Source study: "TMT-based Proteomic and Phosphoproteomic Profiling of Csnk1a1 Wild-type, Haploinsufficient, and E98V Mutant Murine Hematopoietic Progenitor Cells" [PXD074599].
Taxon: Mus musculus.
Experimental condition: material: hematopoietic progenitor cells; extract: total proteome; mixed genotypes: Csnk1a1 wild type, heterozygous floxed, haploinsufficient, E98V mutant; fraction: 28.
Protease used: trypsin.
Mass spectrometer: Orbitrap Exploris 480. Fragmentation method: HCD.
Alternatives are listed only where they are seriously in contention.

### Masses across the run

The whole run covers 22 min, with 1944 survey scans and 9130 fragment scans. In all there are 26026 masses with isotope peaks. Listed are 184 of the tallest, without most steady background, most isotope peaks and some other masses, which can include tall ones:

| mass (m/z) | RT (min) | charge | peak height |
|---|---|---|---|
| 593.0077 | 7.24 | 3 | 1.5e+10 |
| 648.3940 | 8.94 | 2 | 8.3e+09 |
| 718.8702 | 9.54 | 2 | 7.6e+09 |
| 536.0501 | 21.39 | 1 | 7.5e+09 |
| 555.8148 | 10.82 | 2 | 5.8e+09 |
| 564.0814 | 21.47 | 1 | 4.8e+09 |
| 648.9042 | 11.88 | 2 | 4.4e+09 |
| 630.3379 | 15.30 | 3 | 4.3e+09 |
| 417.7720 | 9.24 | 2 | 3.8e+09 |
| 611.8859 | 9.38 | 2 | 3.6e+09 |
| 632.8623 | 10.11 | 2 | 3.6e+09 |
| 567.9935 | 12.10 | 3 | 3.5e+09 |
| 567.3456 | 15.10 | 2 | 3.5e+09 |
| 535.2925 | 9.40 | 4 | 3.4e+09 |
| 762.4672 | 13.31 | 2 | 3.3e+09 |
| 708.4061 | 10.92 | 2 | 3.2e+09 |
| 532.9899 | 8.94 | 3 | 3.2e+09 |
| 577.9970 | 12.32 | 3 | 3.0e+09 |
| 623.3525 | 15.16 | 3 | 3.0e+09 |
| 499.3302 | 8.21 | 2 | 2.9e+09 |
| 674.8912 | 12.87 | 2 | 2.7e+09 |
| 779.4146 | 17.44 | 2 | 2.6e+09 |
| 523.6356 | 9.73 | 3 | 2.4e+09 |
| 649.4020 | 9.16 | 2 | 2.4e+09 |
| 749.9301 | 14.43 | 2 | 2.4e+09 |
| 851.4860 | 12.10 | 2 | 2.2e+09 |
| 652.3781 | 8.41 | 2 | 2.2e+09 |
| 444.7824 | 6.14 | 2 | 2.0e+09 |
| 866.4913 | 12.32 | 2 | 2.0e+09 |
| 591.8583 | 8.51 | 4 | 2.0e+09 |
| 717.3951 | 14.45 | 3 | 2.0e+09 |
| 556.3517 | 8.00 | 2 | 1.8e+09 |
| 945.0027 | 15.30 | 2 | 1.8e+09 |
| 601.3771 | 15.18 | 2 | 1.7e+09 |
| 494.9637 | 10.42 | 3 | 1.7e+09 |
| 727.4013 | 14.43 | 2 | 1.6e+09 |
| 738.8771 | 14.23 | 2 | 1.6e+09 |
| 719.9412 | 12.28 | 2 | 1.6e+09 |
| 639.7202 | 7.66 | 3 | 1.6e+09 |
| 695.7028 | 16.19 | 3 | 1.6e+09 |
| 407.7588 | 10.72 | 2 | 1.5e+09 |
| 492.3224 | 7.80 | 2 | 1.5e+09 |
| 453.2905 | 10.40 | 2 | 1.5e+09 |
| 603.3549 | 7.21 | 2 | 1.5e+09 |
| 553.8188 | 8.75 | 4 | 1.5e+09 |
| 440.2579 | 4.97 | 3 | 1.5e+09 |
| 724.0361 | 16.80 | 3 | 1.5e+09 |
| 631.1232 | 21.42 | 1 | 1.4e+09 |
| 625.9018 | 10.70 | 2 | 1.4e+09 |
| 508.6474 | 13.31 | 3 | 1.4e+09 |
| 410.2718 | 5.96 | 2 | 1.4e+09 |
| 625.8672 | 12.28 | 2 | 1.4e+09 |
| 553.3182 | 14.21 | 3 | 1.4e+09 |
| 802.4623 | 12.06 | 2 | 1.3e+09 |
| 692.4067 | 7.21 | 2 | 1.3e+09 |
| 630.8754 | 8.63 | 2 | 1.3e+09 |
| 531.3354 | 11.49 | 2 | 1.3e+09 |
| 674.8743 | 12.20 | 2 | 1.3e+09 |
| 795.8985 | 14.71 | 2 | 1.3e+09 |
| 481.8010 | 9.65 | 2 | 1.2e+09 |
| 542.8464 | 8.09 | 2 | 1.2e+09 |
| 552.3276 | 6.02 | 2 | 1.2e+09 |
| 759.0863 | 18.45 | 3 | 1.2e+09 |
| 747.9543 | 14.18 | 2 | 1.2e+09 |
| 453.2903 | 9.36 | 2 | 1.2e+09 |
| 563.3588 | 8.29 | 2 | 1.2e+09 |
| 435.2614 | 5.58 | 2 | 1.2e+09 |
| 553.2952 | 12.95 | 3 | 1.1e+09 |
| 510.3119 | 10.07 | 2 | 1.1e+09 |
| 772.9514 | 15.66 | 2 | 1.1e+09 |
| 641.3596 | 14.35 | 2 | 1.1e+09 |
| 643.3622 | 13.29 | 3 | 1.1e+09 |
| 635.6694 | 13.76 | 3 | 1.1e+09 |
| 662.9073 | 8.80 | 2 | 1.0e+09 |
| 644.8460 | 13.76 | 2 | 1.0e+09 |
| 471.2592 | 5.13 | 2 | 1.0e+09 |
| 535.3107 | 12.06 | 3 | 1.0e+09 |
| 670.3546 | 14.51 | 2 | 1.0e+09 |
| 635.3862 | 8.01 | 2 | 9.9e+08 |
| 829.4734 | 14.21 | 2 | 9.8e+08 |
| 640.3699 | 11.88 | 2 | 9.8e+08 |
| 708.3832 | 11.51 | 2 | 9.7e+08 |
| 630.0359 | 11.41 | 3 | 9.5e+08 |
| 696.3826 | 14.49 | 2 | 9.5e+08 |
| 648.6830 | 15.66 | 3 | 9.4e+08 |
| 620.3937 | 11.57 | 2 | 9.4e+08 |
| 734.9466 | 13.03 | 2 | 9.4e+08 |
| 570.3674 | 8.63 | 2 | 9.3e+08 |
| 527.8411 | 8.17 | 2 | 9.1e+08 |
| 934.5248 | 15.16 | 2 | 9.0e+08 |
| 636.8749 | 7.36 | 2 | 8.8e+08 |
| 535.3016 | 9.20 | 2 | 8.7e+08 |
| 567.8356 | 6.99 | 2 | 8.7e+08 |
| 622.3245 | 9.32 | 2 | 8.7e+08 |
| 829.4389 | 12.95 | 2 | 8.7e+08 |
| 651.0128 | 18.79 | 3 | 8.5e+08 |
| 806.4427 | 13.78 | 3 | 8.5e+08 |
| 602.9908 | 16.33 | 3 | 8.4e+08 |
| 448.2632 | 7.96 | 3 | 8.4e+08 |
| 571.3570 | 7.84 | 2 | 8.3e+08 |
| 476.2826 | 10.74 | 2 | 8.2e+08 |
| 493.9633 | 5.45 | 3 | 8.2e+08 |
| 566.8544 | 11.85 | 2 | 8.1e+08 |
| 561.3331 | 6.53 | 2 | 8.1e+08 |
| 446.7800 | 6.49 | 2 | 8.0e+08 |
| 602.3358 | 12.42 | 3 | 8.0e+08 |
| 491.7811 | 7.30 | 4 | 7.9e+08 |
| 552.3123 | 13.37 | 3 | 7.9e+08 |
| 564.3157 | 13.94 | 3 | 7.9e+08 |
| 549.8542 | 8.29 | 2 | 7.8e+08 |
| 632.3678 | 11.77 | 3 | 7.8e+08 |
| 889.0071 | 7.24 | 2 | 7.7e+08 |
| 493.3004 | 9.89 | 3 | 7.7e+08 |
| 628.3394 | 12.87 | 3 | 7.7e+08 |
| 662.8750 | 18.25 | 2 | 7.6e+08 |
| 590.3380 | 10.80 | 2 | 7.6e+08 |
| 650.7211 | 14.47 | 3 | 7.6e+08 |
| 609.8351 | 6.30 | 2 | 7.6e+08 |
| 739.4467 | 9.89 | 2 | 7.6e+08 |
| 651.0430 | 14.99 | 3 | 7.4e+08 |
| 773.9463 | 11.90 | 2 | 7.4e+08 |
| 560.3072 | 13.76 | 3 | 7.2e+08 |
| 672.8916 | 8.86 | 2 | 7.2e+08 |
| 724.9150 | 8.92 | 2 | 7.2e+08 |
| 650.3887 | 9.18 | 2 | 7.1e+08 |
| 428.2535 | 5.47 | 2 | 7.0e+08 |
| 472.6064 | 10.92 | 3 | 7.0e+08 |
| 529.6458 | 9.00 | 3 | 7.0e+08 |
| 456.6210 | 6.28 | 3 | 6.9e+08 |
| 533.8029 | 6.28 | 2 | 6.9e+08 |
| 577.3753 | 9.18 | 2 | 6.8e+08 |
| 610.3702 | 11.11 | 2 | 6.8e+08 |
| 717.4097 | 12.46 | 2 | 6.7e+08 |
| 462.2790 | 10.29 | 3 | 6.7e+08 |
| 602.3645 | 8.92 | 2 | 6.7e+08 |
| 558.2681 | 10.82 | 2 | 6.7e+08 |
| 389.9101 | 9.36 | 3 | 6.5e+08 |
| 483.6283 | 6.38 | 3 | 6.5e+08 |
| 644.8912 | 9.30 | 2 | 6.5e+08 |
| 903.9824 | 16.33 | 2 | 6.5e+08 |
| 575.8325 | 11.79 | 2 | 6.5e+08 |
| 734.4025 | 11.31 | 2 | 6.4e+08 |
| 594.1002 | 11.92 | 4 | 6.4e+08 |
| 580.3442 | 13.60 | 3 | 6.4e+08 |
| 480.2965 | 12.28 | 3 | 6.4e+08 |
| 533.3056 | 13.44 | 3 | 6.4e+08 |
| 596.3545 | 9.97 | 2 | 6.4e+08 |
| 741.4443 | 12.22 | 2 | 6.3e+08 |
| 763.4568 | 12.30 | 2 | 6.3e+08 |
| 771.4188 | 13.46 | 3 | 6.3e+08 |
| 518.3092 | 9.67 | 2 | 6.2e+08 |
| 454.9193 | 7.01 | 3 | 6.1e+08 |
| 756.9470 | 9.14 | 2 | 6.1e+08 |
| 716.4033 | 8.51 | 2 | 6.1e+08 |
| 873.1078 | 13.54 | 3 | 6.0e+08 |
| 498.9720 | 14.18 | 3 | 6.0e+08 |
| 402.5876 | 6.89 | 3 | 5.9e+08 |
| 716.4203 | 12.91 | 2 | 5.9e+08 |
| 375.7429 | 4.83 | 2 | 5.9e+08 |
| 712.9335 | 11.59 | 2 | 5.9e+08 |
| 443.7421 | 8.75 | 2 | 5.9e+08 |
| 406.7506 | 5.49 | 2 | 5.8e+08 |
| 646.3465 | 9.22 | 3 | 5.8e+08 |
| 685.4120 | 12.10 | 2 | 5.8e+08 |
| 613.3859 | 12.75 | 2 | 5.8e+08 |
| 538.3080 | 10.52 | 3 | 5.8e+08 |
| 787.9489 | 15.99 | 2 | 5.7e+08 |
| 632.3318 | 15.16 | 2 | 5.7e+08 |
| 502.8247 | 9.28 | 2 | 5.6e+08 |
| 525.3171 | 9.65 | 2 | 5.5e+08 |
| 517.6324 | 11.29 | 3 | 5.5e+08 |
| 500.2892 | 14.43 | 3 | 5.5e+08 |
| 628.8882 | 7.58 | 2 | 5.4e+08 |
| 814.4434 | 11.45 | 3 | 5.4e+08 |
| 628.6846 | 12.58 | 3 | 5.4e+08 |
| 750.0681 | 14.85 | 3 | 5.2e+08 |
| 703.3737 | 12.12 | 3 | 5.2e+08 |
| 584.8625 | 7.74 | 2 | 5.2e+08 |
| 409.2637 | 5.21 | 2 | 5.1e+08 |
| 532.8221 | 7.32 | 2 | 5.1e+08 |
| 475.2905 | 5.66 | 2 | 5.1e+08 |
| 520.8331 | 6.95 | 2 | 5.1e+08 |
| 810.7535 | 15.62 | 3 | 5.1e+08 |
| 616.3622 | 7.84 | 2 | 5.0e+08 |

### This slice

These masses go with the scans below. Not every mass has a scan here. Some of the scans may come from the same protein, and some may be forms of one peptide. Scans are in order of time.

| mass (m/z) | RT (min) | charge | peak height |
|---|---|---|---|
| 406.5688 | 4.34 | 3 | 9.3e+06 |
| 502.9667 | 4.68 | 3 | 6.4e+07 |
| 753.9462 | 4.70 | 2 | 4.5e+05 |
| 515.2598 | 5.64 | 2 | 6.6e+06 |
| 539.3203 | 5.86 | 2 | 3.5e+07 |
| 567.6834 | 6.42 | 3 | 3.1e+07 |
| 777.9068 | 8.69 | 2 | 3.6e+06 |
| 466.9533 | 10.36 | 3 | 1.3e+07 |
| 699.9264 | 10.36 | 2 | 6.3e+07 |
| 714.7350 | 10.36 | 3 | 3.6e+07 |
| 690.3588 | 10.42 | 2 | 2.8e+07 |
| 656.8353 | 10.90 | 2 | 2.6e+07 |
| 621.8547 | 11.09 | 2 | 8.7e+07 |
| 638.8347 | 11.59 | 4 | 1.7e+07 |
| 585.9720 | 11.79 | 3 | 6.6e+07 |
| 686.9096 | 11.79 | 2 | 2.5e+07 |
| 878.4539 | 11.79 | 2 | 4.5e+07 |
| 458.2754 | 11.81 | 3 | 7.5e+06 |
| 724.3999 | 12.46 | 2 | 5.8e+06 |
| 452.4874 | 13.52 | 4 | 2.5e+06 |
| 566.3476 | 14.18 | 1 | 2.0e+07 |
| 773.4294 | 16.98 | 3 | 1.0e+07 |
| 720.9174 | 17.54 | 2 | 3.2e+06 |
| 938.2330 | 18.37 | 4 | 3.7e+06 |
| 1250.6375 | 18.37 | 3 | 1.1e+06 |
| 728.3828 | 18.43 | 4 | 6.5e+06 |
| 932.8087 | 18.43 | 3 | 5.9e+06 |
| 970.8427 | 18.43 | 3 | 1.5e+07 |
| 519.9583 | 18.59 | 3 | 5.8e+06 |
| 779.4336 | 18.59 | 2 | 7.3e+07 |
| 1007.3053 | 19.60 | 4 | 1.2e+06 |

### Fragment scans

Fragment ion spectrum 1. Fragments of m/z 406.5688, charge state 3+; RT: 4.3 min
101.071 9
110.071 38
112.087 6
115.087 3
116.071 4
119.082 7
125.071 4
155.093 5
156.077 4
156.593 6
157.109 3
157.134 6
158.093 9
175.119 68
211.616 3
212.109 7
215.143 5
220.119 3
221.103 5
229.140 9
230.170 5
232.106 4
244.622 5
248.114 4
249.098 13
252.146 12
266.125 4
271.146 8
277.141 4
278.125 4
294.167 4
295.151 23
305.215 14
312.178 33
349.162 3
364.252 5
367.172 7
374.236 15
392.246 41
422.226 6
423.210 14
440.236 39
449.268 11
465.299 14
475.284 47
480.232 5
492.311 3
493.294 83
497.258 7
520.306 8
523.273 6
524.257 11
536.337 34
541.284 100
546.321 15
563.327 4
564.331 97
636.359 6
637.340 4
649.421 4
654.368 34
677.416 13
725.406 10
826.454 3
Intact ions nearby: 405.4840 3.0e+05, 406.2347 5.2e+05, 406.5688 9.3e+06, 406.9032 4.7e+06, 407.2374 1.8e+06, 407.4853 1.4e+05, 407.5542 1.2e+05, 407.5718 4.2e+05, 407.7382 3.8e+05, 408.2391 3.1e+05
Candidates: {"(tmtpro)-STALTQHR": "firm, 99%"}
Matched peaks: 101.07 immonium Q, 110.07 immonium H, 112.09 immonium R-NH3, 156.59 y2^2+, 157.11 y1-H2O, 158.09 y1-NH3, 175.12 y1, 212.11 y3-NH3^2+, 266.13 internal-QH, 271.15 y4^2+, 294.17 y2-H2O, 295.15 y2-NH3, 305.22 cleaved tag, 312.18 y2, 349.16 internal-TQH-H2O, 364.25 a1, 367.17 internal-TQH, 392.25 b1, 422.23 y3-H2O, 423.21 y3-NH3, 440.24 y3, 465.30 a2, 475.28 b2-H2O, 493.29 b2, 523.27 y4-H2O, 524.26 y4-NH3, 536.34 a3, 541.28 y4, 546.32 b3-H2O, 564.33 b3, 636.36 y5-H2O, 637.34 y5-NH3, 649.42 a4, 654.37 y5, 677.42 b4, 725.41 y6, 826.45 y7

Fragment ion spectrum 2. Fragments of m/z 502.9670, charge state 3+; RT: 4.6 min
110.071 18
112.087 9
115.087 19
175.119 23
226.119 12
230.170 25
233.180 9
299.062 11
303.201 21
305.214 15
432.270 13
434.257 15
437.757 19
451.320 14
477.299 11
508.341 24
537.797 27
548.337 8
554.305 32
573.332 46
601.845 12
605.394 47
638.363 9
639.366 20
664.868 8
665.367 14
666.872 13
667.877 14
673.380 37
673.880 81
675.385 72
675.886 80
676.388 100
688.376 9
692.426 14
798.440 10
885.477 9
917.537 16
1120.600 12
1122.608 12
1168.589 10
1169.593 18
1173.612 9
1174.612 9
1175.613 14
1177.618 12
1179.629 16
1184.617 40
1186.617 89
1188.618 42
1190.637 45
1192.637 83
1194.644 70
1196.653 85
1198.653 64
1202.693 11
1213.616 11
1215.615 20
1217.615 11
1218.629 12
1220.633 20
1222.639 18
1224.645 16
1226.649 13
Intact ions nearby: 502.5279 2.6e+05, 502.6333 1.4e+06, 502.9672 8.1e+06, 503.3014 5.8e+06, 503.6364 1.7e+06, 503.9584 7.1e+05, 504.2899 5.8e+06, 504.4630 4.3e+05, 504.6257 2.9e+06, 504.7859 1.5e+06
Candidates: {"(tmtpro)-ERPQSPGK(tmtpro)": "good, 90%"}
Matched peaks: 112.09 immonium R-NH3, 303.20 y3^2+, 305.21 cleaved tag, 434.26 b1, 451.32 y1, 508.34 y2, 573.33 b2-NH3, 605.39 y3, 692.43 y4, 798.44 b4-NH3, 885.48 b5-NH3, 917.54 y6

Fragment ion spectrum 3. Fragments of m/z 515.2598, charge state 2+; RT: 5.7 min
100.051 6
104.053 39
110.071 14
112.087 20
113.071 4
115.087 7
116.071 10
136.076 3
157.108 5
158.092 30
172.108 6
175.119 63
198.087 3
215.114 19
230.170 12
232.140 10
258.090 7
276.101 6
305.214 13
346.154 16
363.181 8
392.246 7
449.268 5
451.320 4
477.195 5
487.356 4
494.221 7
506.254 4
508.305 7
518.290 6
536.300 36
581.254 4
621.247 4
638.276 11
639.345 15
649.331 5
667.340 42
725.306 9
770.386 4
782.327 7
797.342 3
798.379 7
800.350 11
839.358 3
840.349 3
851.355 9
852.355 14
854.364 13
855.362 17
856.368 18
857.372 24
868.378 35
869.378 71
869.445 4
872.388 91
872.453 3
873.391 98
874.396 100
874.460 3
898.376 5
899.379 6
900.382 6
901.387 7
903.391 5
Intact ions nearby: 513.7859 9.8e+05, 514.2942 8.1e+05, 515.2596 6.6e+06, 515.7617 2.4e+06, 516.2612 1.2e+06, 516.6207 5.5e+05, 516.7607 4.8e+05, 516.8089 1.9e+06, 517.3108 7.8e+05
Candidates: {"(tmtpro)-SGSMMGR": "firm, 99%"}
Matched peaks: 104.05 immonium M, 112.09 immonium R-NH3, 157.11 y1-H2O, 158.09 y1-NH3, 175.12 y1, 215.11 y2-NH3, 232.14 y2, 258.09 internal-GSM-H2O, 276.10 internal-GSM, 305.21 cleaved tag, 346.15 y3-NH3, 363.18 y3, 392.25 b1, 449.27 b2, 477.20 y4-NH3, 494.22 y4, 506.25 p-H2O^2+, 508.31 a3, 518.29 b3-H2O, 536.30 b3, 581.25 y5, 621.25 y6-NH3, 638.28 y6, 639.35 a4, 649.33 b4-H2O, 667.34 b4, 770.39 a5, 798.38 b5

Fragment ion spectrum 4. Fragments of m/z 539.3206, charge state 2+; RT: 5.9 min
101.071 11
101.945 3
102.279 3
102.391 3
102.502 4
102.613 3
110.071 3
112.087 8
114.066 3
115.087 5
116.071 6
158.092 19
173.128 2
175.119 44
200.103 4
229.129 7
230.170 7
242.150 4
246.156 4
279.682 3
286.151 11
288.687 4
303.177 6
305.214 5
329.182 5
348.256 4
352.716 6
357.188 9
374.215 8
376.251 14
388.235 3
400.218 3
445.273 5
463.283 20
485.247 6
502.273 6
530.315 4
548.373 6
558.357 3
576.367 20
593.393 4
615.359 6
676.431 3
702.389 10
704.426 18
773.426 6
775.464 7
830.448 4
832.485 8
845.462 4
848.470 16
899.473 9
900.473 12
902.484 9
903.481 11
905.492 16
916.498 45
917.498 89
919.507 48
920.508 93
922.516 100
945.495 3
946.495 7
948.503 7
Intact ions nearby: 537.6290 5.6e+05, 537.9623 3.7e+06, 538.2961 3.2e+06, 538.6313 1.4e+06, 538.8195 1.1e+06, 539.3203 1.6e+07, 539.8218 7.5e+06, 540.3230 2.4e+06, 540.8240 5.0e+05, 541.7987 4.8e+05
Candidates: {"(tmtpro)-ASLQAGAR": "firm, 99%"}
Matched peaks: 101.07 immonium Q, 112.09 immonium R-NH3, 158.09 y1-NH3, 175.12 y1, 200.10 internal-AGA, 229.13 y2-NH3, 246.16 y2, 286.15 y3-NH3, 303.18 y3, 305.21 cleaved tag, 329.18 internal-SLQ, 348.26 a1, 357.19 y4-NH3, 374.22 y4, 376.25 b1, 400.22 internal-SLQA, 445.27 b2-H2O, 463.28 b2, 485.25 y5-NH3, 502.27 y5, 530.32 p-H2O^2+, 548.37 a3, 558.36 b3-H2O, 576.37 b3, 615.36 y6, 676.43 a4, 702.39 y7, 704.43 b4, 775.46 b5, 832.49 b6

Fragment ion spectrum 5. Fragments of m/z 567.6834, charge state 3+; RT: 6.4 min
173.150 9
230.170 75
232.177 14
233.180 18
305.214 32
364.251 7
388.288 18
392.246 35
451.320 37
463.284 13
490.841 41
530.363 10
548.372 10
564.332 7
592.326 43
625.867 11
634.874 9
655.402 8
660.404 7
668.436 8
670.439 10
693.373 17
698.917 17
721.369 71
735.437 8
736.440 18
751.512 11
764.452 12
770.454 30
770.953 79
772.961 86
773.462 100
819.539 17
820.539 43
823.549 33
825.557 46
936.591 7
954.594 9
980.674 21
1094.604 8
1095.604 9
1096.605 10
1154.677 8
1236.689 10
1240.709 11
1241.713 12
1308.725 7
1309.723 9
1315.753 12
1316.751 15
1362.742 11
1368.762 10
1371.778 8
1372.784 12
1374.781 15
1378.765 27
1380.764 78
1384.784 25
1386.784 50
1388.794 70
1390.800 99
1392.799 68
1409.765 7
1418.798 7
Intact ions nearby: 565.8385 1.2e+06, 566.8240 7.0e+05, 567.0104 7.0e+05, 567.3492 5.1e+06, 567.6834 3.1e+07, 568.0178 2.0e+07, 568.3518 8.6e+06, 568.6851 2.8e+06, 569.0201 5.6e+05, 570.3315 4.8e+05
Candidates: {"(tmtpro)-SAEEPK(tmtpro)K(tmtpro)": "good, 90%"}
Matched peaks: 305.21 cleaved tag, 364.25 a1, 392.25 b1, 451.32 y1, 463.28 b2, 490.84 y3^2+, 564.33 a3, 592.33 b3, 625.87 b6^2+, 655.40 y6^2+, 693.37 a4, 721.37 b4, 980.67 y3

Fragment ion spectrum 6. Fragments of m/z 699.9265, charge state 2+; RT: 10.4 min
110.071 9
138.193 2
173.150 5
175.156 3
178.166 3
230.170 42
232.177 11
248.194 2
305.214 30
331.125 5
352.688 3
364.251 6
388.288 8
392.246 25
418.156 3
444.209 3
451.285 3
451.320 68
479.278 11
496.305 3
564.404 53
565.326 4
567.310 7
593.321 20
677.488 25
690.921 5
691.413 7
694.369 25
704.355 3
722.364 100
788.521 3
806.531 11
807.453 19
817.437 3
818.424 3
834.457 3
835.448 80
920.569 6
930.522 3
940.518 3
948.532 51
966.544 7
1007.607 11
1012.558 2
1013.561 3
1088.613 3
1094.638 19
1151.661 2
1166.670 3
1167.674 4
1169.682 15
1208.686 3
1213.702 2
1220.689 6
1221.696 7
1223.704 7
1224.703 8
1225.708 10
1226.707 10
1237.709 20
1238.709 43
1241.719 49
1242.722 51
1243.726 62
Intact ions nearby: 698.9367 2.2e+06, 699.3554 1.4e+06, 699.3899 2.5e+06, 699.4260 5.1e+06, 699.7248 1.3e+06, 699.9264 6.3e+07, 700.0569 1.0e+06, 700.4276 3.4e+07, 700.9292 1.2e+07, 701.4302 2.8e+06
Candidates: {"(tmtpro)-SSNEILK(tmtpro)": "firm, 99%"}
Matched peaks: 305.21 cleaved tag, 331.13 internal-SNE, 364.25 a1, 392.25 b1, 444.21 internal-SNEI, 451.29 a2, 451.32 y1, 479.28 b2, 564.40 y2, 565.33 a3, 593.32 b3, 677.49 y3, 690.92 p-H2O^2+, 691.41 p-NH3^2+, 694.37 a4, 704.36 b4-H2O, 722.36 b4, 788.52 y4-H2O, 806.53 y4, 807.45 a5, 817.44 b5-H2O, 818.42 b5-NH3, 835.45 b5, 920.57 y5, 930.52 b6-H2O, 948.53 b6, 1007.61 y6

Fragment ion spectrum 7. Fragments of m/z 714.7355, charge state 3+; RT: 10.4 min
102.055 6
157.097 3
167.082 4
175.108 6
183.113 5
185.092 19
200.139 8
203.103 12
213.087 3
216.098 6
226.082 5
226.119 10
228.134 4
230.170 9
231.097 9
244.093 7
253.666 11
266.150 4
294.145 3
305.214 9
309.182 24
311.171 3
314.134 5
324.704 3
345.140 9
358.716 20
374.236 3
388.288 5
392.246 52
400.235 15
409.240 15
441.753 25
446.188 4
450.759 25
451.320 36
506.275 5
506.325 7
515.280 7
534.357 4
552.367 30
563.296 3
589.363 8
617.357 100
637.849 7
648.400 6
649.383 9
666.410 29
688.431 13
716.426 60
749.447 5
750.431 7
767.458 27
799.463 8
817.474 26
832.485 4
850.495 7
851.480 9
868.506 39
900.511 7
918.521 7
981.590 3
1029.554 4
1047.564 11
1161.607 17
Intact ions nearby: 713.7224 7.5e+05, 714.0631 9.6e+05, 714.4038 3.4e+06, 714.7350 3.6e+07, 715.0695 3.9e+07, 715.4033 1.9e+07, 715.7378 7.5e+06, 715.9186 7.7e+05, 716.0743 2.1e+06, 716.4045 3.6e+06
Candidates: {"(tmtpro)-SPQVTTENITTNTK(tmtpro)": "firm, 99%"}
Matched peaks: 102.06 immonium E, 175.11 internal-TT-CO, 185.09 internal-TT-H2O, 200.14 internal-QV-CO, 203.10 internal-TT, 213.09 internal-TE-H2O, 216.10 internal-TN, 226.08 internal-EN-H2O, 226.12 internal-PQ, 228.13 internal-QV, 231.10 internal-TE, 244.09 internal-EN, 305.21 cleaved tag, 324.70 y3-H2O^2+, 345.14 internal-TEN, 392.25 b1, 446.19 internal-TTEN, 451.32 y1, 534.36 y2-H2O, 552.37 y2, 589.36 a3, 617.36 b3, 648.40 y3-H2O, 649.38 y3-NH3, 666.41 y3, 688.43 a4, 716.43 b4, 749.45 y4-H2O, 750.43 y4-NH3, 767.46 y4, 799.46 b5-H2O, 817.47 b5, 850.50 y5-H2O, 851.48 y5-NH3, 868.51 y5, 900.51 b6-H2O, 918.52 b6, 981.59 y6, 1029.55 b7-H2O, 1047.56 b7, 1161.61 b8

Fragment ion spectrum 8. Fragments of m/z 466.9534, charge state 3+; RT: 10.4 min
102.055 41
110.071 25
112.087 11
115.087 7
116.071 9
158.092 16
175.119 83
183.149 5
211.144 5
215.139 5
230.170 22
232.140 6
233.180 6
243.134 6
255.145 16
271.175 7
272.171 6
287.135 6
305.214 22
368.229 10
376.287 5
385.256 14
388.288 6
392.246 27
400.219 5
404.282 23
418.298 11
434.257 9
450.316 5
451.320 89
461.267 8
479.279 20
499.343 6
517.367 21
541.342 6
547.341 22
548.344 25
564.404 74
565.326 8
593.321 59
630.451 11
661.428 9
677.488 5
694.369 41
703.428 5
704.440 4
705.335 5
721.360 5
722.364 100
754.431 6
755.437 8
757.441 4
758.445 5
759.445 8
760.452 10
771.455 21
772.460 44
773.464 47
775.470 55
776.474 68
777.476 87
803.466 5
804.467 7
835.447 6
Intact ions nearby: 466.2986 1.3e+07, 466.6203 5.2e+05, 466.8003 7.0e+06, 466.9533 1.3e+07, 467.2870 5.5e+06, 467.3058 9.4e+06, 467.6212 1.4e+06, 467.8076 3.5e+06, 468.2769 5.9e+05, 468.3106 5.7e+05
The same neutral mass as scan 6, in a different charge state and at about the same time. Shared peaks include that scan's b1, b2, b3, b4, b5, y1, y2 and y3.
Candidates: {"(tmtpro)-SSNEILK(tmtpro)": "firm, 98%"}
Matched peaks: 102.06 immonium E, 305.21 cleaved tag, 392.25 b1, 451.32 y1, 461.27 b2-H2O, 479.28 b2, 564.40 y2, 565.33 a3, 593.32 b3, 677.49 y3, 694.37 a4, 705.34 b4-NH3, 722.36 b4, 835.45 b5

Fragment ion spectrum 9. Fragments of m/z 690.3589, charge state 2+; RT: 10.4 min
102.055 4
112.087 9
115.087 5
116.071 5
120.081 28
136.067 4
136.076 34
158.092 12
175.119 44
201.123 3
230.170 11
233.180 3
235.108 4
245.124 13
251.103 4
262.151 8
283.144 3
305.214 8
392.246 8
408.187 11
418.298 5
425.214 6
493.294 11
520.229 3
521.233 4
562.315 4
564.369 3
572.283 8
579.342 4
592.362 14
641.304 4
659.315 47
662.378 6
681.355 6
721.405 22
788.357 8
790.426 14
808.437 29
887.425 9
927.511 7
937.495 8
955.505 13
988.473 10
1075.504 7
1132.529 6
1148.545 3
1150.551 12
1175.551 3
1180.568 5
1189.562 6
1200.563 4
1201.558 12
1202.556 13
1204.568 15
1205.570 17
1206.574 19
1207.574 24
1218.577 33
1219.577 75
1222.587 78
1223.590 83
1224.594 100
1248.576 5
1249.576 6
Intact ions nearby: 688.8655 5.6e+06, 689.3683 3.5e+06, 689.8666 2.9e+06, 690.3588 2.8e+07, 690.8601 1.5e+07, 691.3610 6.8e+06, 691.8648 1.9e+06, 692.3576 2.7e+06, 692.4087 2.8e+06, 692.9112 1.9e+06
Candidates: {"(tmtpro)-STVESFYSR": "firm, 99%"}
Matched peaks: 102.06 immonium E, 112.09 immonium R-NH3, 120.08 immonium F, 136.08 immonium Y, 158.09 y1-NH3, 175.12 y1, 245.12 y2-NH3, 262.15 y2, 305.21 cleaved tag, 392.25 b1, 408.19 y3-NH3, 425.21 y3, 493.29 b2, 564.37 a3, 572.28 y4, 592.36 b3, 641.30 y5-H2O, 659.32 y5, 681.36 p-H2O^2+, 721.41 b4, 788.36 y6, 790.43 b5-H2O, 808.44 b5, 887.43 y7, 927.51 a6, 937.50 b6-H2O, 955.51 b6, 988.47 y8

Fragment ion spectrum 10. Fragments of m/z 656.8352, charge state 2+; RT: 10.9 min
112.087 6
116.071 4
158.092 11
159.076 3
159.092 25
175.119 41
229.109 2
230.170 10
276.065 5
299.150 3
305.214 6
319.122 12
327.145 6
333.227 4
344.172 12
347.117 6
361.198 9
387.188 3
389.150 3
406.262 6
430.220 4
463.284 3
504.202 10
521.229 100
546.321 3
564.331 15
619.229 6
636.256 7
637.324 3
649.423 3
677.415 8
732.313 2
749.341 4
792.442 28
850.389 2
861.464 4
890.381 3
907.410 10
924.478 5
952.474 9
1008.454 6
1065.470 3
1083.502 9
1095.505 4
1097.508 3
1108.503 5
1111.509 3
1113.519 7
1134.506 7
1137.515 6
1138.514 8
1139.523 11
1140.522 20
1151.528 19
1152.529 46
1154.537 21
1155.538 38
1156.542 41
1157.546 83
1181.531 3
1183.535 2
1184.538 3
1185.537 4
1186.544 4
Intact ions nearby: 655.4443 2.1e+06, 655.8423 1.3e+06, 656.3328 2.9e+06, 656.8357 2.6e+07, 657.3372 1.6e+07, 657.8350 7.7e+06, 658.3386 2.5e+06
Candidates: {"(tmtpro)-TGTLDC(cam)WR": "firm, 99%"}
Matched peaks: 112.09 immonium R-NH3, 158.09 y1-NH3, 159.08 internal-GT, 159.09 immonium W, 175.12 y1, 276.07 internal-DC(cam), 305.21 cleaved tag, 319.12 internal-C(cam)W-CO, 344.17 y2-NH3, 347.12 internal-C(cam)W, 361.20 y2, 387.19 internal-GTLD, 389.15 internal-LDC(cam), 406.26 b1, 463.28 b2, 504.20 y3-NH3, 521.23 y3, 546.32 b3-H2O, 564.33 b3, 619.23 y4-NH3, 636.26 y4, 649.42 a4, 677.42 b4, 732.31 y5-NH3, 749.34 y5, 792.44 b5, 850.39 y6, 890.38 y7-NH3, 907.41 y7, 924.48 a6, 952.47 b6

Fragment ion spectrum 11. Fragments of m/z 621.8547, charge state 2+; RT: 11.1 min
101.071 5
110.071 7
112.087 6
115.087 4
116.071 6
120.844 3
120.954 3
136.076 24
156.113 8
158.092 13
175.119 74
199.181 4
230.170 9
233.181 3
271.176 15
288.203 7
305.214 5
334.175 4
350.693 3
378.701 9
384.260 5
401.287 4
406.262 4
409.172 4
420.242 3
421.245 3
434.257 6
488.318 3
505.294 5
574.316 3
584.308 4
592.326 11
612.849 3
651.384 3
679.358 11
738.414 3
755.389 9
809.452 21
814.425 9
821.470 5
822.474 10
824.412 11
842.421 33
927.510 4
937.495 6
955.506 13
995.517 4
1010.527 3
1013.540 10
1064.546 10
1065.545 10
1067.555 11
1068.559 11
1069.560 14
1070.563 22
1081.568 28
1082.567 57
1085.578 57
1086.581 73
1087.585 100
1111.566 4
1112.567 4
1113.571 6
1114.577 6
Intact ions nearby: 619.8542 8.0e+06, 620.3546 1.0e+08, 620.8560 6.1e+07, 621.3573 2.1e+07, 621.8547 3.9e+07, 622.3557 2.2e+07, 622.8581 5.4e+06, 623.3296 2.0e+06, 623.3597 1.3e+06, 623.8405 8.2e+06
Candidates: {"(tmtpro)-EASYSLIR": "firm, 99%"}
Matched peaks: 112.09 immonium R-NH3, 136.08 immonium Y, 158.09 y1-NH3, 175.12 y1, 271.18 y2-NH3, 288.20 y2, 305.21 cleaved tag, 384.26 y3-NH3, 401.29 y3, 406.26 a1, 409.17 internal-ASYS, 434.26 b1, 488.32 y4, 505.29 b2, 574.32 b3-H2O, 592.33 b3, 612.85 p-H2O^2+, 651.38 y5, 738.41 y6, 755.39 b4, 809.45 y7, 814.43 a5, 824.41 b5-H2O, 842.42 b5, 927.51 a6, 937.50 b6-H2O, 955.51 b6

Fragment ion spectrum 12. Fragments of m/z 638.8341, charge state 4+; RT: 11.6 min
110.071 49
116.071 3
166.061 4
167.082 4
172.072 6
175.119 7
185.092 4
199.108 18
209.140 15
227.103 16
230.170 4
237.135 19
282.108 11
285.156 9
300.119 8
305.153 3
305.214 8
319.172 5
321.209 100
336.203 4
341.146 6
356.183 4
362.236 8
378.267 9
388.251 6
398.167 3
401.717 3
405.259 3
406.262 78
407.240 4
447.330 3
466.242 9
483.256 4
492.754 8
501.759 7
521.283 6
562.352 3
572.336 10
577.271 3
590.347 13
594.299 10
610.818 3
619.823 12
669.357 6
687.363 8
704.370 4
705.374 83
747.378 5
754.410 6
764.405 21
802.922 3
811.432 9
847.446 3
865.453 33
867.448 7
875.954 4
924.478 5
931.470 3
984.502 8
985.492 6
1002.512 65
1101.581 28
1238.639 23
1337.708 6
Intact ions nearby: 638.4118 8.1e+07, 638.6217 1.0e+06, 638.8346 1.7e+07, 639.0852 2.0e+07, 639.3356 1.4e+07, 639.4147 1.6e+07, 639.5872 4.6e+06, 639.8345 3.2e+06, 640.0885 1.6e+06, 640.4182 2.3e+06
Candidates: {"(tmtpro)-TPSDPENGLVHVHTGIQFGSR": "firm, 99%"}
Matched peaks: 110.07 immonium H, 167.08 internal-PS-H2O, 172.07 internal-NG, 175.12 y1, 185.09 internal-PS, 199.11 internal-PE-CO, 209.14 internal-VH-CO, 227.10 internal-PE, 237.14 internal-VH, 282.11 internal-PSD-H2O, 285.16 internal-NGL, 300.12 internal-PSD, 305.21 cleaved tag, 319.17 y3, 336.20 internal-VHV, 341.15 internal-PEN, 378.27 a1, 398.17 internal-PENG, 406.26 b1, 407.24 internal-GLVH, 466.24 y4, 492.75 y9-H2O^2+, 501.76 y9^2+, 562.35 a3, 572.34 b3-H2O, 577.27 y5-NH3, 590.35 b3, 594.30 y5, 610.82 y11-H2O^2+, 619.82 y11^2+, 669.36 y12^2+, 687.36 b4-H2O, 705.37 b4, 747.38 y7-NH3, 754.41 y14^2+, 764.41 y7, 802.92 y15-NH3^2+, 811.43 y15^2+, 847.45 y8-H2O, 865.45 y8, 875.95 y16^2+, 924.48 y17^2+, 931.47 b6, 984.50 y9-H2O, 985.49 y9-NH3, 1002.51 y9, 1101.58 y10, 1238.64 y11, 1337.71 y12

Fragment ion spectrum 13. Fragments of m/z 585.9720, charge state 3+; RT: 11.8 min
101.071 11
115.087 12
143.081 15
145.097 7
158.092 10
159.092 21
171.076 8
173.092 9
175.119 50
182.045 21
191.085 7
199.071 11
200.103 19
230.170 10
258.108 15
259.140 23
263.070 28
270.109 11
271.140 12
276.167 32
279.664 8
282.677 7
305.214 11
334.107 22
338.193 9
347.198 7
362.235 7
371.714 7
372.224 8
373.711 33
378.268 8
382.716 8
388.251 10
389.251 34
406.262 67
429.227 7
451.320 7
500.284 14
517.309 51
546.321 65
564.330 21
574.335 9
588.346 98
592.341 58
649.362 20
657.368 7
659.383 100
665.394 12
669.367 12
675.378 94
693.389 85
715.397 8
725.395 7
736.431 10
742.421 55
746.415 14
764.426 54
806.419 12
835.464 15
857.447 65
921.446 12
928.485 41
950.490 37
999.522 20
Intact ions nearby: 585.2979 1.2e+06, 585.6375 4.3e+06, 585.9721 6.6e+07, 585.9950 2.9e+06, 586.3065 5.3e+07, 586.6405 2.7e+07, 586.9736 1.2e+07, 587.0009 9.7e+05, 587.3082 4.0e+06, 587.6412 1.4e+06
Candidates: {"(tmtpro)-TWTAADM(ox)AAQITR": "firm, 99%"}
Matched peaks: 101.07 immonium Q, 115.09 internal-AA-CO, 143.08 internal-AA, 145.10 internal-TA-CO, 158.09 y1-NH3, 159.09 immonium W, 173.09 internal-TA, 175.12 y1, 200.10 internal-AQ, 258.11 internal-AAD, 259.14 y2-NH3, 263.07 internal-DM(ox), 271.14 internal-AAQ, 276.17 y2, 305.21 cleaved tag, 334.11 internal-ADM(ox), 372.22 y3-NH3, 378.27 a1, 389.25 y3, 406.26 b1, 500.28 y4-NH3, 517.31 y4, 574.34 b2-H2O, 588.35 y5, 592.34 b2, 659.38 y6, 665.39 a3, 675.38 b3-H2O, 693.39 b3, 736.43 a4, 742.42 y7-CH4SO, 746.42 b4-H2O, 764.43 b4, 806.42 y7, 835.46 b5, 857.45 y8-CH4SO, 921.45 y8, 928.49 y9-CH4SO, 950.49 b6, 999.52 y10-CH4SO

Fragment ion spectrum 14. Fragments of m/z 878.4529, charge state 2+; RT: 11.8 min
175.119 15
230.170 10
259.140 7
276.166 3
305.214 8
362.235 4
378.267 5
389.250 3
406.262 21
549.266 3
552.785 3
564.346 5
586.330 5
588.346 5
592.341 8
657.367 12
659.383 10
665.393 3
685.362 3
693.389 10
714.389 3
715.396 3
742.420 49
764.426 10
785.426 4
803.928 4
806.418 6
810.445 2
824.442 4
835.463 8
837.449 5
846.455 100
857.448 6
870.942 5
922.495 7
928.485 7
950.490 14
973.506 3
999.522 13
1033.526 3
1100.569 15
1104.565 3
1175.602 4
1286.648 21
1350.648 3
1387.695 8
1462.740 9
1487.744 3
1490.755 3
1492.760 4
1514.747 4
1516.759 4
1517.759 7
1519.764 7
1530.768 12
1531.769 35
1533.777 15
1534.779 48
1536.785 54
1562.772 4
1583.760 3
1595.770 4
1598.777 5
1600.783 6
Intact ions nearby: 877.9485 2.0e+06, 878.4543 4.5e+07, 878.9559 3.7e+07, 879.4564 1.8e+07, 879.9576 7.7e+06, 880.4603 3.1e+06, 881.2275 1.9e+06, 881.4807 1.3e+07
The same neutral mass as scan 13, in a different charge state and at about the same time. The peaks in common include scan 13's b5, b6, y1, y2, y3, y5, y6 and y7.
Candidates: {"(tmtpro)-TWTAADM(ox)AAQITR": "firm, 99%"}
Matched peaks: 175.12 y1, 259.14 y2-NH3, 276.17 y2, 305.21 cleaved tag, 378.27 a1, 389.25 y3, 406.26 b1, 564.35 a2, 588.35 y5, 592.34 b2, 659.38 y6, 665.39 a3, 693.39 b3, 742.42 y7-CH4SO, 764.43 b4, 806.42 y7, 835.46 b5, 846.46 p-CH4SO^2+, 857.45 y8-CH4SO, 922.50 a6, 928.49 y9-CH4SO, 950.49 b6, 999.52 y10-CH4SO, 1033.53 b7-CH4SO, 1100.57 y11-CH4SO, 1104.57 b8-CH4SO, 1175.60 b9-CH4SO, 1286.65 y12-CH4SO, 1350.65 y12, 1462.74 b11-H2O

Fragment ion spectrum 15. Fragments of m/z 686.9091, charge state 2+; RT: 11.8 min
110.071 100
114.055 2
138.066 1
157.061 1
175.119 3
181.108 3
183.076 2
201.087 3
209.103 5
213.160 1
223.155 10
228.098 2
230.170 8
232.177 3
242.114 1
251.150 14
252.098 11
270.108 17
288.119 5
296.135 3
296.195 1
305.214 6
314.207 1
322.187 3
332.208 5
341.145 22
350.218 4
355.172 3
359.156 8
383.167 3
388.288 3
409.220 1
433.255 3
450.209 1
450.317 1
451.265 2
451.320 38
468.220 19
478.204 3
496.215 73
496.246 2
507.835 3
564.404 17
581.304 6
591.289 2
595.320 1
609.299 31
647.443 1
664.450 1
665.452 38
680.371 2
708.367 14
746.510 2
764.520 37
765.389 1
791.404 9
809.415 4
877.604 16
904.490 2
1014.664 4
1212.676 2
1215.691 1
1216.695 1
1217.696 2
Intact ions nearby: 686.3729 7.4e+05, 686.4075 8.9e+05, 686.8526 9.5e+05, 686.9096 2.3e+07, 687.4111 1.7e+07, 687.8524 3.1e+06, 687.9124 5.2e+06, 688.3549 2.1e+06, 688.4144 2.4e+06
Candidates: {"(ac)-ASSAHLVTIK(tmtpro)": "firm, 99%"}
Matched peaks: 110.07 immonium H, 114.06 b1, 181.11 internal-AH-CO, 183.08 b2-H2O, 201.09 b2, 209.10 internal-AH, 213.16 internal-LV, 223.16 internal-HL-CO, 251.15 internal-HL, 270.11 b3-H2O, 288.12 b3, 296.14 internal-SAH, 296.20 internal-LVT-H2O, 305.21 cleaved tag, 314.21 internal-LVT, 322.19 internal-AHL, 341.15 b4-H2O, 350.22 internal-HLV, 359.16 b4, 383.17 internal-SSAH, 409.22 internal-SAHL, 451.27 internal-HLVT, 451.32 y1, 468.22 a5, 478.20 b5-H2O, 496.22 b5, 507.84 y6^2+, 564.40 y2, 581.30 a6, 591.29 b6-H2O, 609.30 b6, 647.44 y3-H2O, 665.45 y3, 680.37 a7, 708.37 b7, 746.51 y4-H2O, 764.52 y4, 791.40 b8-H2O, 809.42 b8, 877.60 y5, 904.49 b9-H2O, 1014.66 y6

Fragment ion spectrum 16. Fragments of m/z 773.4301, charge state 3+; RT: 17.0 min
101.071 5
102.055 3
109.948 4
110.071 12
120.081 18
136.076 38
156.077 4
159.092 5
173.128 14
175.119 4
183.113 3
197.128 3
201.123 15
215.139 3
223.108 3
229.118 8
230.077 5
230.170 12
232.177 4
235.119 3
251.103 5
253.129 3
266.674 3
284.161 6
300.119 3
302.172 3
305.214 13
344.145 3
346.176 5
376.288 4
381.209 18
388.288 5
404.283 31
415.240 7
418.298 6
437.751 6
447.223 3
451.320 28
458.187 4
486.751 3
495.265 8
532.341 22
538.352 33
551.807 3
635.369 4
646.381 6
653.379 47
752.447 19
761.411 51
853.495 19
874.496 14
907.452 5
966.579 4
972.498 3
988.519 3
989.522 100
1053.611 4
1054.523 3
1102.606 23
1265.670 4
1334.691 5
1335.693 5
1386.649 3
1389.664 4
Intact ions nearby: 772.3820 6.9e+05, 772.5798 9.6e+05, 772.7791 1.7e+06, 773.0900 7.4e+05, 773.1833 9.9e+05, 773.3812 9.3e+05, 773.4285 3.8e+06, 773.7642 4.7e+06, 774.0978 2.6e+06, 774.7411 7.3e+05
Candidates: {"(tmtpro)-VQNDIDIYSLTVDSK(tmtpro)": "firm, 99%"}
Matched peaks: 101.07 immonium Q, 136.08 immonium Y, 173.13 internal-SL-CO, 183.11 internal-SL-H2O, 197.13 internal-LT-H2O, 201.12 internal-SL, 215.14 internal-LT, 223.11 internal-YS-CO, 229.12 internal-DI, 230.08 internal-ND, 251.10 internal-YS, 284.16 internal-SLT-H2O, 302.17 internal-SLT, 305.21 cleaved tag, 344.15 internal-DID, 376.29 a1, 404.28 b1, 451.32 y1, 458.19 internal-NDID, 532.34 b2, 538.35 y2, 635.37 y3-H2O, 646.38 b3, 653.38 y3, 752.45 y4, 761.41 b4, 853.50 y5, 874.50 b5, 966.58 y6, 972.50 b6-NH3, 989.52 b6, 1053.61 y7, 1102.61 b7, 1265.67 b8, 1334.69 b9-H2O, 1335.69 b9-H2O isotope

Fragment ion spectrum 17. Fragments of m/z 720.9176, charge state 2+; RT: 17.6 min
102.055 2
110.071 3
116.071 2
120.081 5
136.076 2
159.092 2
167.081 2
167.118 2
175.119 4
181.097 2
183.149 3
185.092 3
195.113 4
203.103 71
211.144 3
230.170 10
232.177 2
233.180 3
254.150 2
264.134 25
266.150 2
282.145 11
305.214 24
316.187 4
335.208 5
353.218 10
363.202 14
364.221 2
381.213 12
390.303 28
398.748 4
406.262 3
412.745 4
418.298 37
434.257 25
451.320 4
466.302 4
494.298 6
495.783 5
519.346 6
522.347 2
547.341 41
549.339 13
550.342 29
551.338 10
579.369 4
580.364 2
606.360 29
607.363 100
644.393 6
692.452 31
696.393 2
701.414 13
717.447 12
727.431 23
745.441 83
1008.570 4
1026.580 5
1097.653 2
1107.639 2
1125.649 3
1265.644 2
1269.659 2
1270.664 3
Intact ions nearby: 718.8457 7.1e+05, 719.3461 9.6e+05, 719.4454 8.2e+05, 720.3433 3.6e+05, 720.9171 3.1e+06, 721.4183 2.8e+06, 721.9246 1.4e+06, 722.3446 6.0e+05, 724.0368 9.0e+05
Candidates: {"(tmtpro)-ELPTPPSVLPS": "good, 90%"}
Matched peaks: 102.06 immonium E, 185.09 y2-H2O, 203.10 y2, 264.13 internal-PPS-H2O, 282.15 internal-PPS, 305.21 cleaved tag, 316.19 y3, 381.21 internal-PPSV, 406.26 a1, 434.26 b1, 494.30 internal-PPSVL, 519.35 a2, 547.34 b2, 644.39 b3, 696.39 y7, 717.45 a4, 727.43 b4-H2O, 745.44 b4, 1008.57 b7-H2O, 1026.58 b7, 1097.65 a8, 1107.64 b8-H2O, 1125.65 b8

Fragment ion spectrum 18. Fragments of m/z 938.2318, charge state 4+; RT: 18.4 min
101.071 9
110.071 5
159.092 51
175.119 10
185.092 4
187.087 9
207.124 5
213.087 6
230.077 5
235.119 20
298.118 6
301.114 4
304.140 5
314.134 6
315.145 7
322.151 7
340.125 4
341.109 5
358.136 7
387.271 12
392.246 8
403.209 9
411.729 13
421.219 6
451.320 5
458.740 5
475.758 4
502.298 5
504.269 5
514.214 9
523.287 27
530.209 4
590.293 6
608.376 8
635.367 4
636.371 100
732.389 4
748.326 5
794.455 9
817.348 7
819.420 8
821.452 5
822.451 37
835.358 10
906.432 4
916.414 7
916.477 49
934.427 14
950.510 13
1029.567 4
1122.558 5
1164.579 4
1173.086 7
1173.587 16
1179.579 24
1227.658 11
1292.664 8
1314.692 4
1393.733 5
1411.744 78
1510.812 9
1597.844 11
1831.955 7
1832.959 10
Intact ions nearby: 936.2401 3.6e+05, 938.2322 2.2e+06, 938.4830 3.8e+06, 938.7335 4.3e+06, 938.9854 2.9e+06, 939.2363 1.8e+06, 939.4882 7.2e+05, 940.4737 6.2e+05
Candidates: {"(tmtpro)-SMLWQGDGLLPDTAEPHSVPSPTLPSTEDVIR": "firm, 99%"}
Matched peaks: 101.07 immonium Q, 110.07 immonium H, 159.09 immonium W, 175.12 y1, 185.09 internal-PS, 207.12 internal-PH-CO, 213.09 internal-PD, 230.08 internal-GDG, 235.12 internal-PH, 301.11 internal-QGD, 304.14 internal-PHS-H2O, 314.13 internal-PDT, 315.15 internal-WQ, 322.15 internal-PHS, 358.14 internal-QGDG, 387.27 y3, 392.25 b1, 421.22 internal-PHSV, 458.74 y8^2+, 502.30 y4, 514.21 internal-PDTAE, 523.29 b2, 530.21 internal-PSTED, 608.38 a3, 636.37 b3, 732.39 y6, 794.46 a4, 819.42 y7, 822.45 b4, 916.48 y8, 950.51 b5, 1029.57 y9, 1122.56 b7, 1164.58 y22-NH3^2+, 1173.09 y22^2+, 1173.59 y22^2+ isotope, 1179.58 b8, 1227.66 y11, 1292.66 b9, 1314.69 y12, 1393.73 y13-H2O, 1411.74 y13, 1510.81 y14, 1597.84 y15, 1831.96 y17, 1832.96 y17 isotope

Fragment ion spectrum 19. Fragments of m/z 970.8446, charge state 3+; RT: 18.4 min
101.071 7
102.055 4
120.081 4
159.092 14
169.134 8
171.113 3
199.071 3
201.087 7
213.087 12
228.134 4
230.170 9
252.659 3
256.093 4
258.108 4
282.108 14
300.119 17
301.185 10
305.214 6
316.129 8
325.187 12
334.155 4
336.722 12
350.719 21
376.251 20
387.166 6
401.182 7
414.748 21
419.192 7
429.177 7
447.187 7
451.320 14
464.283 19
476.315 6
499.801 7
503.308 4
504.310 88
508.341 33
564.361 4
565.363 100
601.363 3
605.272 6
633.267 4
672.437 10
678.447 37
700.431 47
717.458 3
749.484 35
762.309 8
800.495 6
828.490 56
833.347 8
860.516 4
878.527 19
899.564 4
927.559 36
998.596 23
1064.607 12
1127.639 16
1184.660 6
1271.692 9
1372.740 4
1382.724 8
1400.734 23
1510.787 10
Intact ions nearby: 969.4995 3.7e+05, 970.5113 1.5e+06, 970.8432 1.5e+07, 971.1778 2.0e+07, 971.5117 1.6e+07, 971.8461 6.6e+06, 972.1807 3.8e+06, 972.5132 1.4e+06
Candidates: {"(tmtpro)-AQPVQVAEGSEPDSFWEALGGK(tmtpro)": "firm, 99%"}
Matched peaks: 101.07 immonium Q, 102.06 immonium E, 120.08 immonium F, 159.09 immonium W, 171.11 internal-VA, 201.09 internal-AE, 213.09 internal-PD, 228.13 internal-VQ, 258.11 internal-AEG, 282.11 internal-PDS-H2O, 300.12 internal-PDS, 305.21 cleaved tag, 316.13 internal-WE, 325.19 internal-QPV, 334.16 internal-FW, 376.25 b1, 387.17 internal-WEA, 447.19 internal-PDSF, 451.32 y1, 476.32 a2, 504.31 b2, 508.34 y2, 565.36 y3, 601.36 b3, 633.27 internal-PDSFW, 672.44 a4, 678.45 y4, 700.43 b4, 749.48 y5, 762.31 internal-PDSFWE, 800.50 a5, 828.49 b5, 860.52 y6-H2O, 878.53 y6, 899.56 a6, 927.56 b6, 998.60 b7, 1064.61 y7, 1127.64 b8, 1184.66 b9, 1271.69 b10, 1372.74 a11, 1382.72 b11-H2O, 1400.73 b11, 1510.79 y11

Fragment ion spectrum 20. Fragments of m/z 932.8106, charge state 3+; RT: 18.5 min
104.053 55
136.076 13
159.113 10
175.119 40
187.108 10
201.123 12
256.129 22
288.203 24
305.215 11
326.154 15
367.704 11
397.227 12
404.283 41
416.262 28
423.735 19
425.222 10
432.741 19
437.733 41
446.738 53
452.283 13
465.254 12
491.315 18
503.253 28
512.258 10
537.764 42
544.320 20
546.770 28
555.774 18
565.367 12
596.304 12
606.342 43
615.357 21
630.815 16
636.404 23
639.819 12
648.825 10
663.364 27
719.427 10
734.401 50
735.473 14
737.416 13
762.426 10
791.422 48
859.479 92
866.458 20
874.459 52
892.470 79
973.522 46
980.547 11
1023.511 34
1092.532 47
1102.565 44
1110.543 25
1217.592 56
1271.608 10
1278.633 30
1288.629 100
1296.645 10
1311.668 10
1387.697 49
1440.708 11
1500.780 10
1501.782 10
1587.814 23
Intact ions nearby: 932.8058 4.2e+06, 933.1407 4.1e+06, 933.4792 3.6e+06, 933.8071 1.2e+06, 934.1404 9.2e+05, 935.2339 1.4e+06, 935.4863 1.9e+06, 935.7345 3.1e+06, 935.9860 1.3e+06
Candidates: {"(tmtpro)-VSN(deam)GAGTMSVSLVADENPFAQGALR": "firm, 99%"}
Matched peaks: 104.05 immonium M, 159.11 internal-SV-CO, 175.12 y1, 187.11 internal-SV, 201.12 internal-SL, 288.20 y2, 305.22 cleaved tag, 404.28 b1, 416.26 y4, 491.32 b2, 544.32 y5, 606.34 b3, 615.36 y6, 663.36 b4, 734.40 b5, 762.43 y7, 791.42 b6, 859.48 y8, 874.46 b7-H2O, 892.47 b7, 973.52 y9, 1023.51 b8, 1092.53 b9-H2O, 1102.57 y10, 1110.54 b9, 1217.59 y11, 1271.61 y12-NH3, 1278.63 b11-H2O, 1288.63 y12, 1296.65 b11, 1387.70 y13, 1500.78 y14, 1501.78 y14 isotope, 1587.81 y15

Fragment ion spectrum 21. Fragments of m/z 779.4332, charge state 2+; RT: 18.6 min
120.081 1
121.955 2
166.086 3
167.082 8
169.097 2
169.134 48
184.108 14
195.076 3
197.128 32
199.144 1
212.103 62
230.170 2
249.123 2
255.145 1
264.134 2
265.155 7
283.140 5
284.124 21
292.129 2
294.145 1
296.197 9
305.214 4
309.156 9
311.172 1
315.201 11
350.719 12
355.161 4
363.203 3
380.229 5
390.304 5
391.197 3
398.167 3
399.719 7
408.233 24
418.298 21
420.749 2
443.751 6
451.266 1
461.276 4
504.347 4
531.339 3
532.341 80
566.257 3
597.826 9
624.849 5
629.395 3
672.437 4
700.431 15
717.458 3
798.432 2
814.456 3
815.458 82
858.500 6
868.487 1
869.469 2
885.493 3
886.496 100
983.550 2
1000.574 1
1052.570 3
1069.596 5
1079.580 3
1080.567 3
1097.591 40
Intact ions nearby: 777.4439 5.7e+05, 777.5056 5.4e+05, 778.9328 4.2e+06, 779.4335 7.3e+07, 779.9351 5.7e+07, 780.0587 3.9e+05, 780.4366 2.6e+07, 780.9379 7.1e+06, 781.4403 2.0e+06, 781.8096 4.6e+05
Candidates: {"(tmtpro)-LNPADAPNPVVF": "firm, 99%"}
Matched peaks: 120.08 immonium F, 166.09 y1, 169.10 internal-PA, 169.13 internal-PV-CO, 184.11 internal-NP-CO, 197.13 internal-PV, 199.14 internal-VV, 212.10 internal-NP, 265.16 y2, 283.14 internal-NPA, 284.12 internal-PAD, 296.20 internal-PVV, 305.21 cleaved tag, 309.16 internal-PNP, 311.17 internal-NPV, 355.16 internal-PADA, 390.30 a1, 398.17 internal-NPAD, 418.30 b1, 461.28 y4, 504.35 a2, 532.34 b2, 566.26 internal-PADAPN, 629.40 b3, 672.44 a4, 700.43 b4, 798.43 b5-NH3, 815.46 b5, 858.50 a6, 868.49 b6-H2O, 869.47 b6-NH3, 886.50 b6, 983.55 b7, 1069.60 a8, 1079.58 b8-H2O, 1080.57 b8-NH3, 1097.59 b8

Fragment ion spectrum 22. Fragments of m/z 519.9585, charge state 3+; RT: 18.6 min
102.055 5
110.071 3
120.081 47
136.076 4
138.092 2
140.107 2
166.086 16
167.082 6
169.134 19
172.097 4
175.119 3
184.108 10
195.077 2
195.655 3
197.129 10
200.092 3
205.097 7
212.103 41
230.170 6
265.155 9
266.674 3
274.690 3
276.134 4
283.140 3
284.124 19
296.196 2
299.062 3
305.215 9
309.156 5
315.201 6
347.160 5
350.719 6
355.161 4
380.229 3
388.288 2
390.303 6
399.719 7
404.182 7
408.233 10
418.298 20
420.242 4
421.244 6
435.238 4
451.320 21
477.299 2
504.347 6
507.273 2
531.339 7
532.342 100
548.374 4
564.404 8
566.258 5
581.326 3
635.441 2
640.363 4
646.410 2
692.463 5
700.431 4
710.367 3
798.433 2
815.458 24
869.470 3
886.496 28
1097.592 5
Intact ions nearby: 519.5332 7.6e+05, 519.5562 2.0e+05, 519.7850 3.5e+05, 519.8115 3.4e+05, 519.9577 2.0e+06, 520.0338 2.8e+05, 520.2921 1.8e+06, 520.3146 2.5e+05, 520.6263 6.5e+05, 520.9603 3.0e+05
Same neutral mass as scan 21, at another charge and at about the same time. The peaks in common include scan 21's b1, b2, b4, b5, b6, b8, y1 and y2.
Candidates: {"(tmtpro)-LNPADAPNPVVF": "firm, 99%"}
Matched peaks: 120.08 immonium F, 166.09 y1, 169.13 internal-PV-CO, 184.11 internal-NP-CO, 197.13 internal-PV, 212.10 internal-NP, 265.16 y2, 283.14 internal-NPA, 284.12 internal-PAD, 296.20 internal-PVV, 305.22 cleaved tag, 309.16 internal-PNP, 355.16 internal-PADA, 390.30 a1, 418.30 b1, 504.35 a2, 532.34 b2, 566.26 internal-PADAPN, 700.43 b4, 798.43 b5-NH3, 815.46 b5, 869.47 b6-NH3, 886.50 b6, 1097.59 b8

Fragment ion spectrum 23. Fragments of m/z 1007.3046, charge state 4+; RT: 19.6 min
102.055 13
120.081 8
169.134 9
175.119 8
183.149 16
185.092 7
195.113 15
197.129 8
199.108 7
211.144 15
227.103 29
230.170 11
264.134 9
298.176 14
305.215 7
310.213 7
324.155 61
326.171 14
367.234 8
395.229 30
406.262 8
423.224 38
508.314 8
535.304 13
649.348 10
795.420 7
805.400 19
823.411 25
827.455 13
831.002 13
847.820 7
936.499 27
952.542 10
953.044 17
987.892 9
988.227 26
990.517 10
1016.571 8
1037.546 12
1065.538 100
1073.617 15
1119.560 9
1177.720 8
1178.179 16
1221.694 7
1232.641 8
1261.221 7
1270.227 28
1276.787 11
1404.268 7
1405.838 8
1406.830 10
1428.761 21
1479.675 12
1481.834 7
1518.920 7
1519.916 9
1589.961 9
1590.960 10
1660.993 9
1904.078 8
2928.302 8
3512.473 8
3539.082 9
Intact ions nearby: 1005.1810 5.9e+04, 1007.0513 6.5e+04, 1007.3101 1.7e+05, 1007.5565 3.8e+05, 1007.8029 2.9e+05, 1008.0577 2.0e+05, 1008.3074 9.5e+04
Candidates: {"(tmtpro)-TENSSLEPPEVPSPILQNEAALEVLQESIK(tmtpro)R": "firm, 99%"}
Matched peaks: 102.06 immonium E, 175.12 y1, 298.18 internal-SPI, 305.22 cleaved tag, 324.16 internal-EPP, 326.17 internal-PEV, 395.23 internal-PSPI, 406.26 b1, 423.22 internal-PPEV, 508.31 internal-PSPIL, 535.30 b2, 649.35 b3, 795.42 a5, 805.40 b5-H2O, 823.41 b5, 831.00 y12^2+, 936.50 b6, 952.54 y14^2+, 953.04 y14^2+ isotope, 987.89 y24^3+, 988.23 y24^3+ isotope, 1016.57 y15^2+, 1037.55 a7, 1065.54 b7, 1177.72 y7, 1178.18 y18^2+, 1221.69 y19^2+, 1261.22 y20-H2O^2+, 1270.23 y20^2+, 1276.79 y8, 1405.84 y9, 1406.83 y9 isotope, 1518.92 y10, 1519.92 y10 isotope, 1589.96 y11, 1590.96 y11 isotope, 1660.99 y12, 1904.08 y14

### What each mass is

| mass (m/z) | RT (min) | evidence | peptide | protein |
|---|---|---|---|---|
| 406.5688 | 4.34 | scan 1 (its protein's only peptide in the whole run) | (tmtpro)-STALTQHR | Ubr1 (rests on one peptide) |
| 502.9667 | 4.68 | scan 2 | (tmtpro)-ERPQSPGK(tmtpro) | Mki67 |
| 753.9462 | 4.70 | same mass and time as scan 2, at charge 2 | (tmtpro)-ERPQSPGK(tmtpro) | Mki67 |
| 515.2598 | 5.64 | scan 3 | (tmtpro)-SGSMMGR | ITIH4 of Bos taurus, a contaminant |
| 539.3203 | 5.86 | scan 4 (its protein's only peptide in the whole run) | (tmtpro)-ASLQAGAR | Urb2 (rests on one peptide) |
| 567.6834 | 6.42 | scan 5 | (tmtpro)-SAEEPK(tmtpro)K(tmtpro) | Hp1bp3 |
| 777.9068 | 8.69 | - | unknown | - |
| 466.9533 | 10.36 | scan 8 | (tmtpro)-SSNEILK(tmtpro) | Trmt1l |
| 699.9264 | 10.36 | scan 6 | (tmtpro)-SSNEILK(tmtpro) | Trmt1l |
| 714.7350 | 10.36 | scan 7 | (tmtpro)-SPQVTTENITTNTK(tmtpro) | Mki67 |
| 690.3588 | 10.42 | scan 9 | (tmtpro)-STVESFYSR | Taf5l |
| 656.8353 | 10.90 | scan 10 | (tmtpro)-TGTLDC(cam)WR | Slc25a4 (or a close relative) |
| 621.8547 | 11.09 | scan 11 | (tmtpro)-EASYSLIR | Hp1bp3 |
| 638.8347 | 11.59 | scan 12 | (tmtpro)-TPSDPENGLVHVHTGIQFGSR | Cr1l |
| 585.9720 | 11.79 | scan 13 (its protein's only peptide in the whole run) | (tmtpro)-TWTAADM(ox)AAQITR | H2-L (or a close relative) (rests on one peptide) |
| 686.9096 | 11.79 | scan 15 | (ac)-ASSAHLVTIK(tmtpro) | Mki67 |
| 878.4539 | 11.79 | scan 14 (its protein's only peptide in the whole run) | (tmtpro)-TWTAADM(ox)AAQITR | H2-L (or a close relative) (rests on one peptide) |
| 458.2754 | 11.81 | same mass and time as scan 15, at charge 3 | (ac)-ASSAHLVTIK(tmtpro) | Mki67 |
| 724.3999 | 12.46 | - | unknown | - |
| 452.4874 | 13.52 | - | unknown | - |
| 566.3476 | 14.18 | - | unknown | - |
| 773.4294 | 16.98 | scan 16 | (tmtpro)-VQNDIDIYSLTVDSK(tmtpro) | ITIH4 of Bos taurus, a contaminant |
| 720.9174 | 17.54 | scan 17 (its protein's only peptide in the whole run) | (tmtpro)-ELPTPPSVLPS | R3hcc1 (rests on one peptide) |
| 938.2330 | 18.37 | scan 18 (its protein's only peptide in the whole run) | (tmtpro)-SMLWQGDGLLPDTAEPHSVPSPTLPSTEDVIR | Git2 (rests on one peptide) |
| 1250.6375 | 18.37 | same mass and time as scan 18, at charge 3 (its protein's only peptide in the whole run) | (tmtpro)-SMLWQGDGLLPDTAEPHSVPSPTLPSTEDVIR | Git2 (rests on one peptide) |
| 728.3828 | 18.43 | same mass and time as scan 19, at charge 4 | (tmtpro)-AQPVQVAEGSEPDSFWEALGGK(tmtpro) | GSN of Bos taurus, a contaminant |
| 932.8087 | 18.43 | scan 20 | (tmtpro)-VSN(deam)GAGTMSVSLVADENPFAQGALR | GSN of Bos taurus, a contaminant |
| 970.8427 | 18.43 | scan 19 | (tmtpro)-AQPVQVAEGSEPDSFWEALGGK(tmtpro) | GSN of Bos taurus, a contaminant |
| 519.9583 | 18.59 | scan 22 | (tmtpro)-LNPADAPNPVVF | Mta2 |
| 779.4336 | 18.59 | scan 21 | (tmtpro)-LNPADAPNPVVF | Mta2 |
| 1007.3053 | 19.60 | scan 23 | (tmtpro)-TENSSLEPPEVPSPILQNEAALEVLQESIK(tmtpro)R | Taf5l |

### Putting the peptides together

- Scans 2, 7 and 15: 3 peptides of Proliferation marker protein Ki-67 (Mki67, E9PVX6). These scans cover residues 2-11, 513-520 and 1000-1013 of its 3177 residues.
- Scans 3 and 16: 2 peptides of Inter-alpha-trypsin inhibitor heavy chain H4 (ITIH4, Q3T052, Bos taurus), a common contaminant. These scans cover residues 30-44 and 283-289 of its 916 residues.
- Scans 5 and 11: 2 peptides of Heterochromatin protein 1-binding protein 3 (Hp1bp3, Q3TEA8). These scans cover residues 112-118 and 275-282 of its 554 residues.
- Scans 9 and 23: 2 peptides of TAF5-like RNA polymerase II p300/CBP-associated factor-associated factor 65 kDa subunit 5L (Taf5l, Q91WQ5). These scans cover residues 114-122 and 218-248 of its 589 residues.
- Scans 19 and 20: 2 peptides of Gelsolin (GSN, Q3SX14, Bos taurus), a common contaminant. These scans cover residues 252-276 and 576-597 of its 731 residues.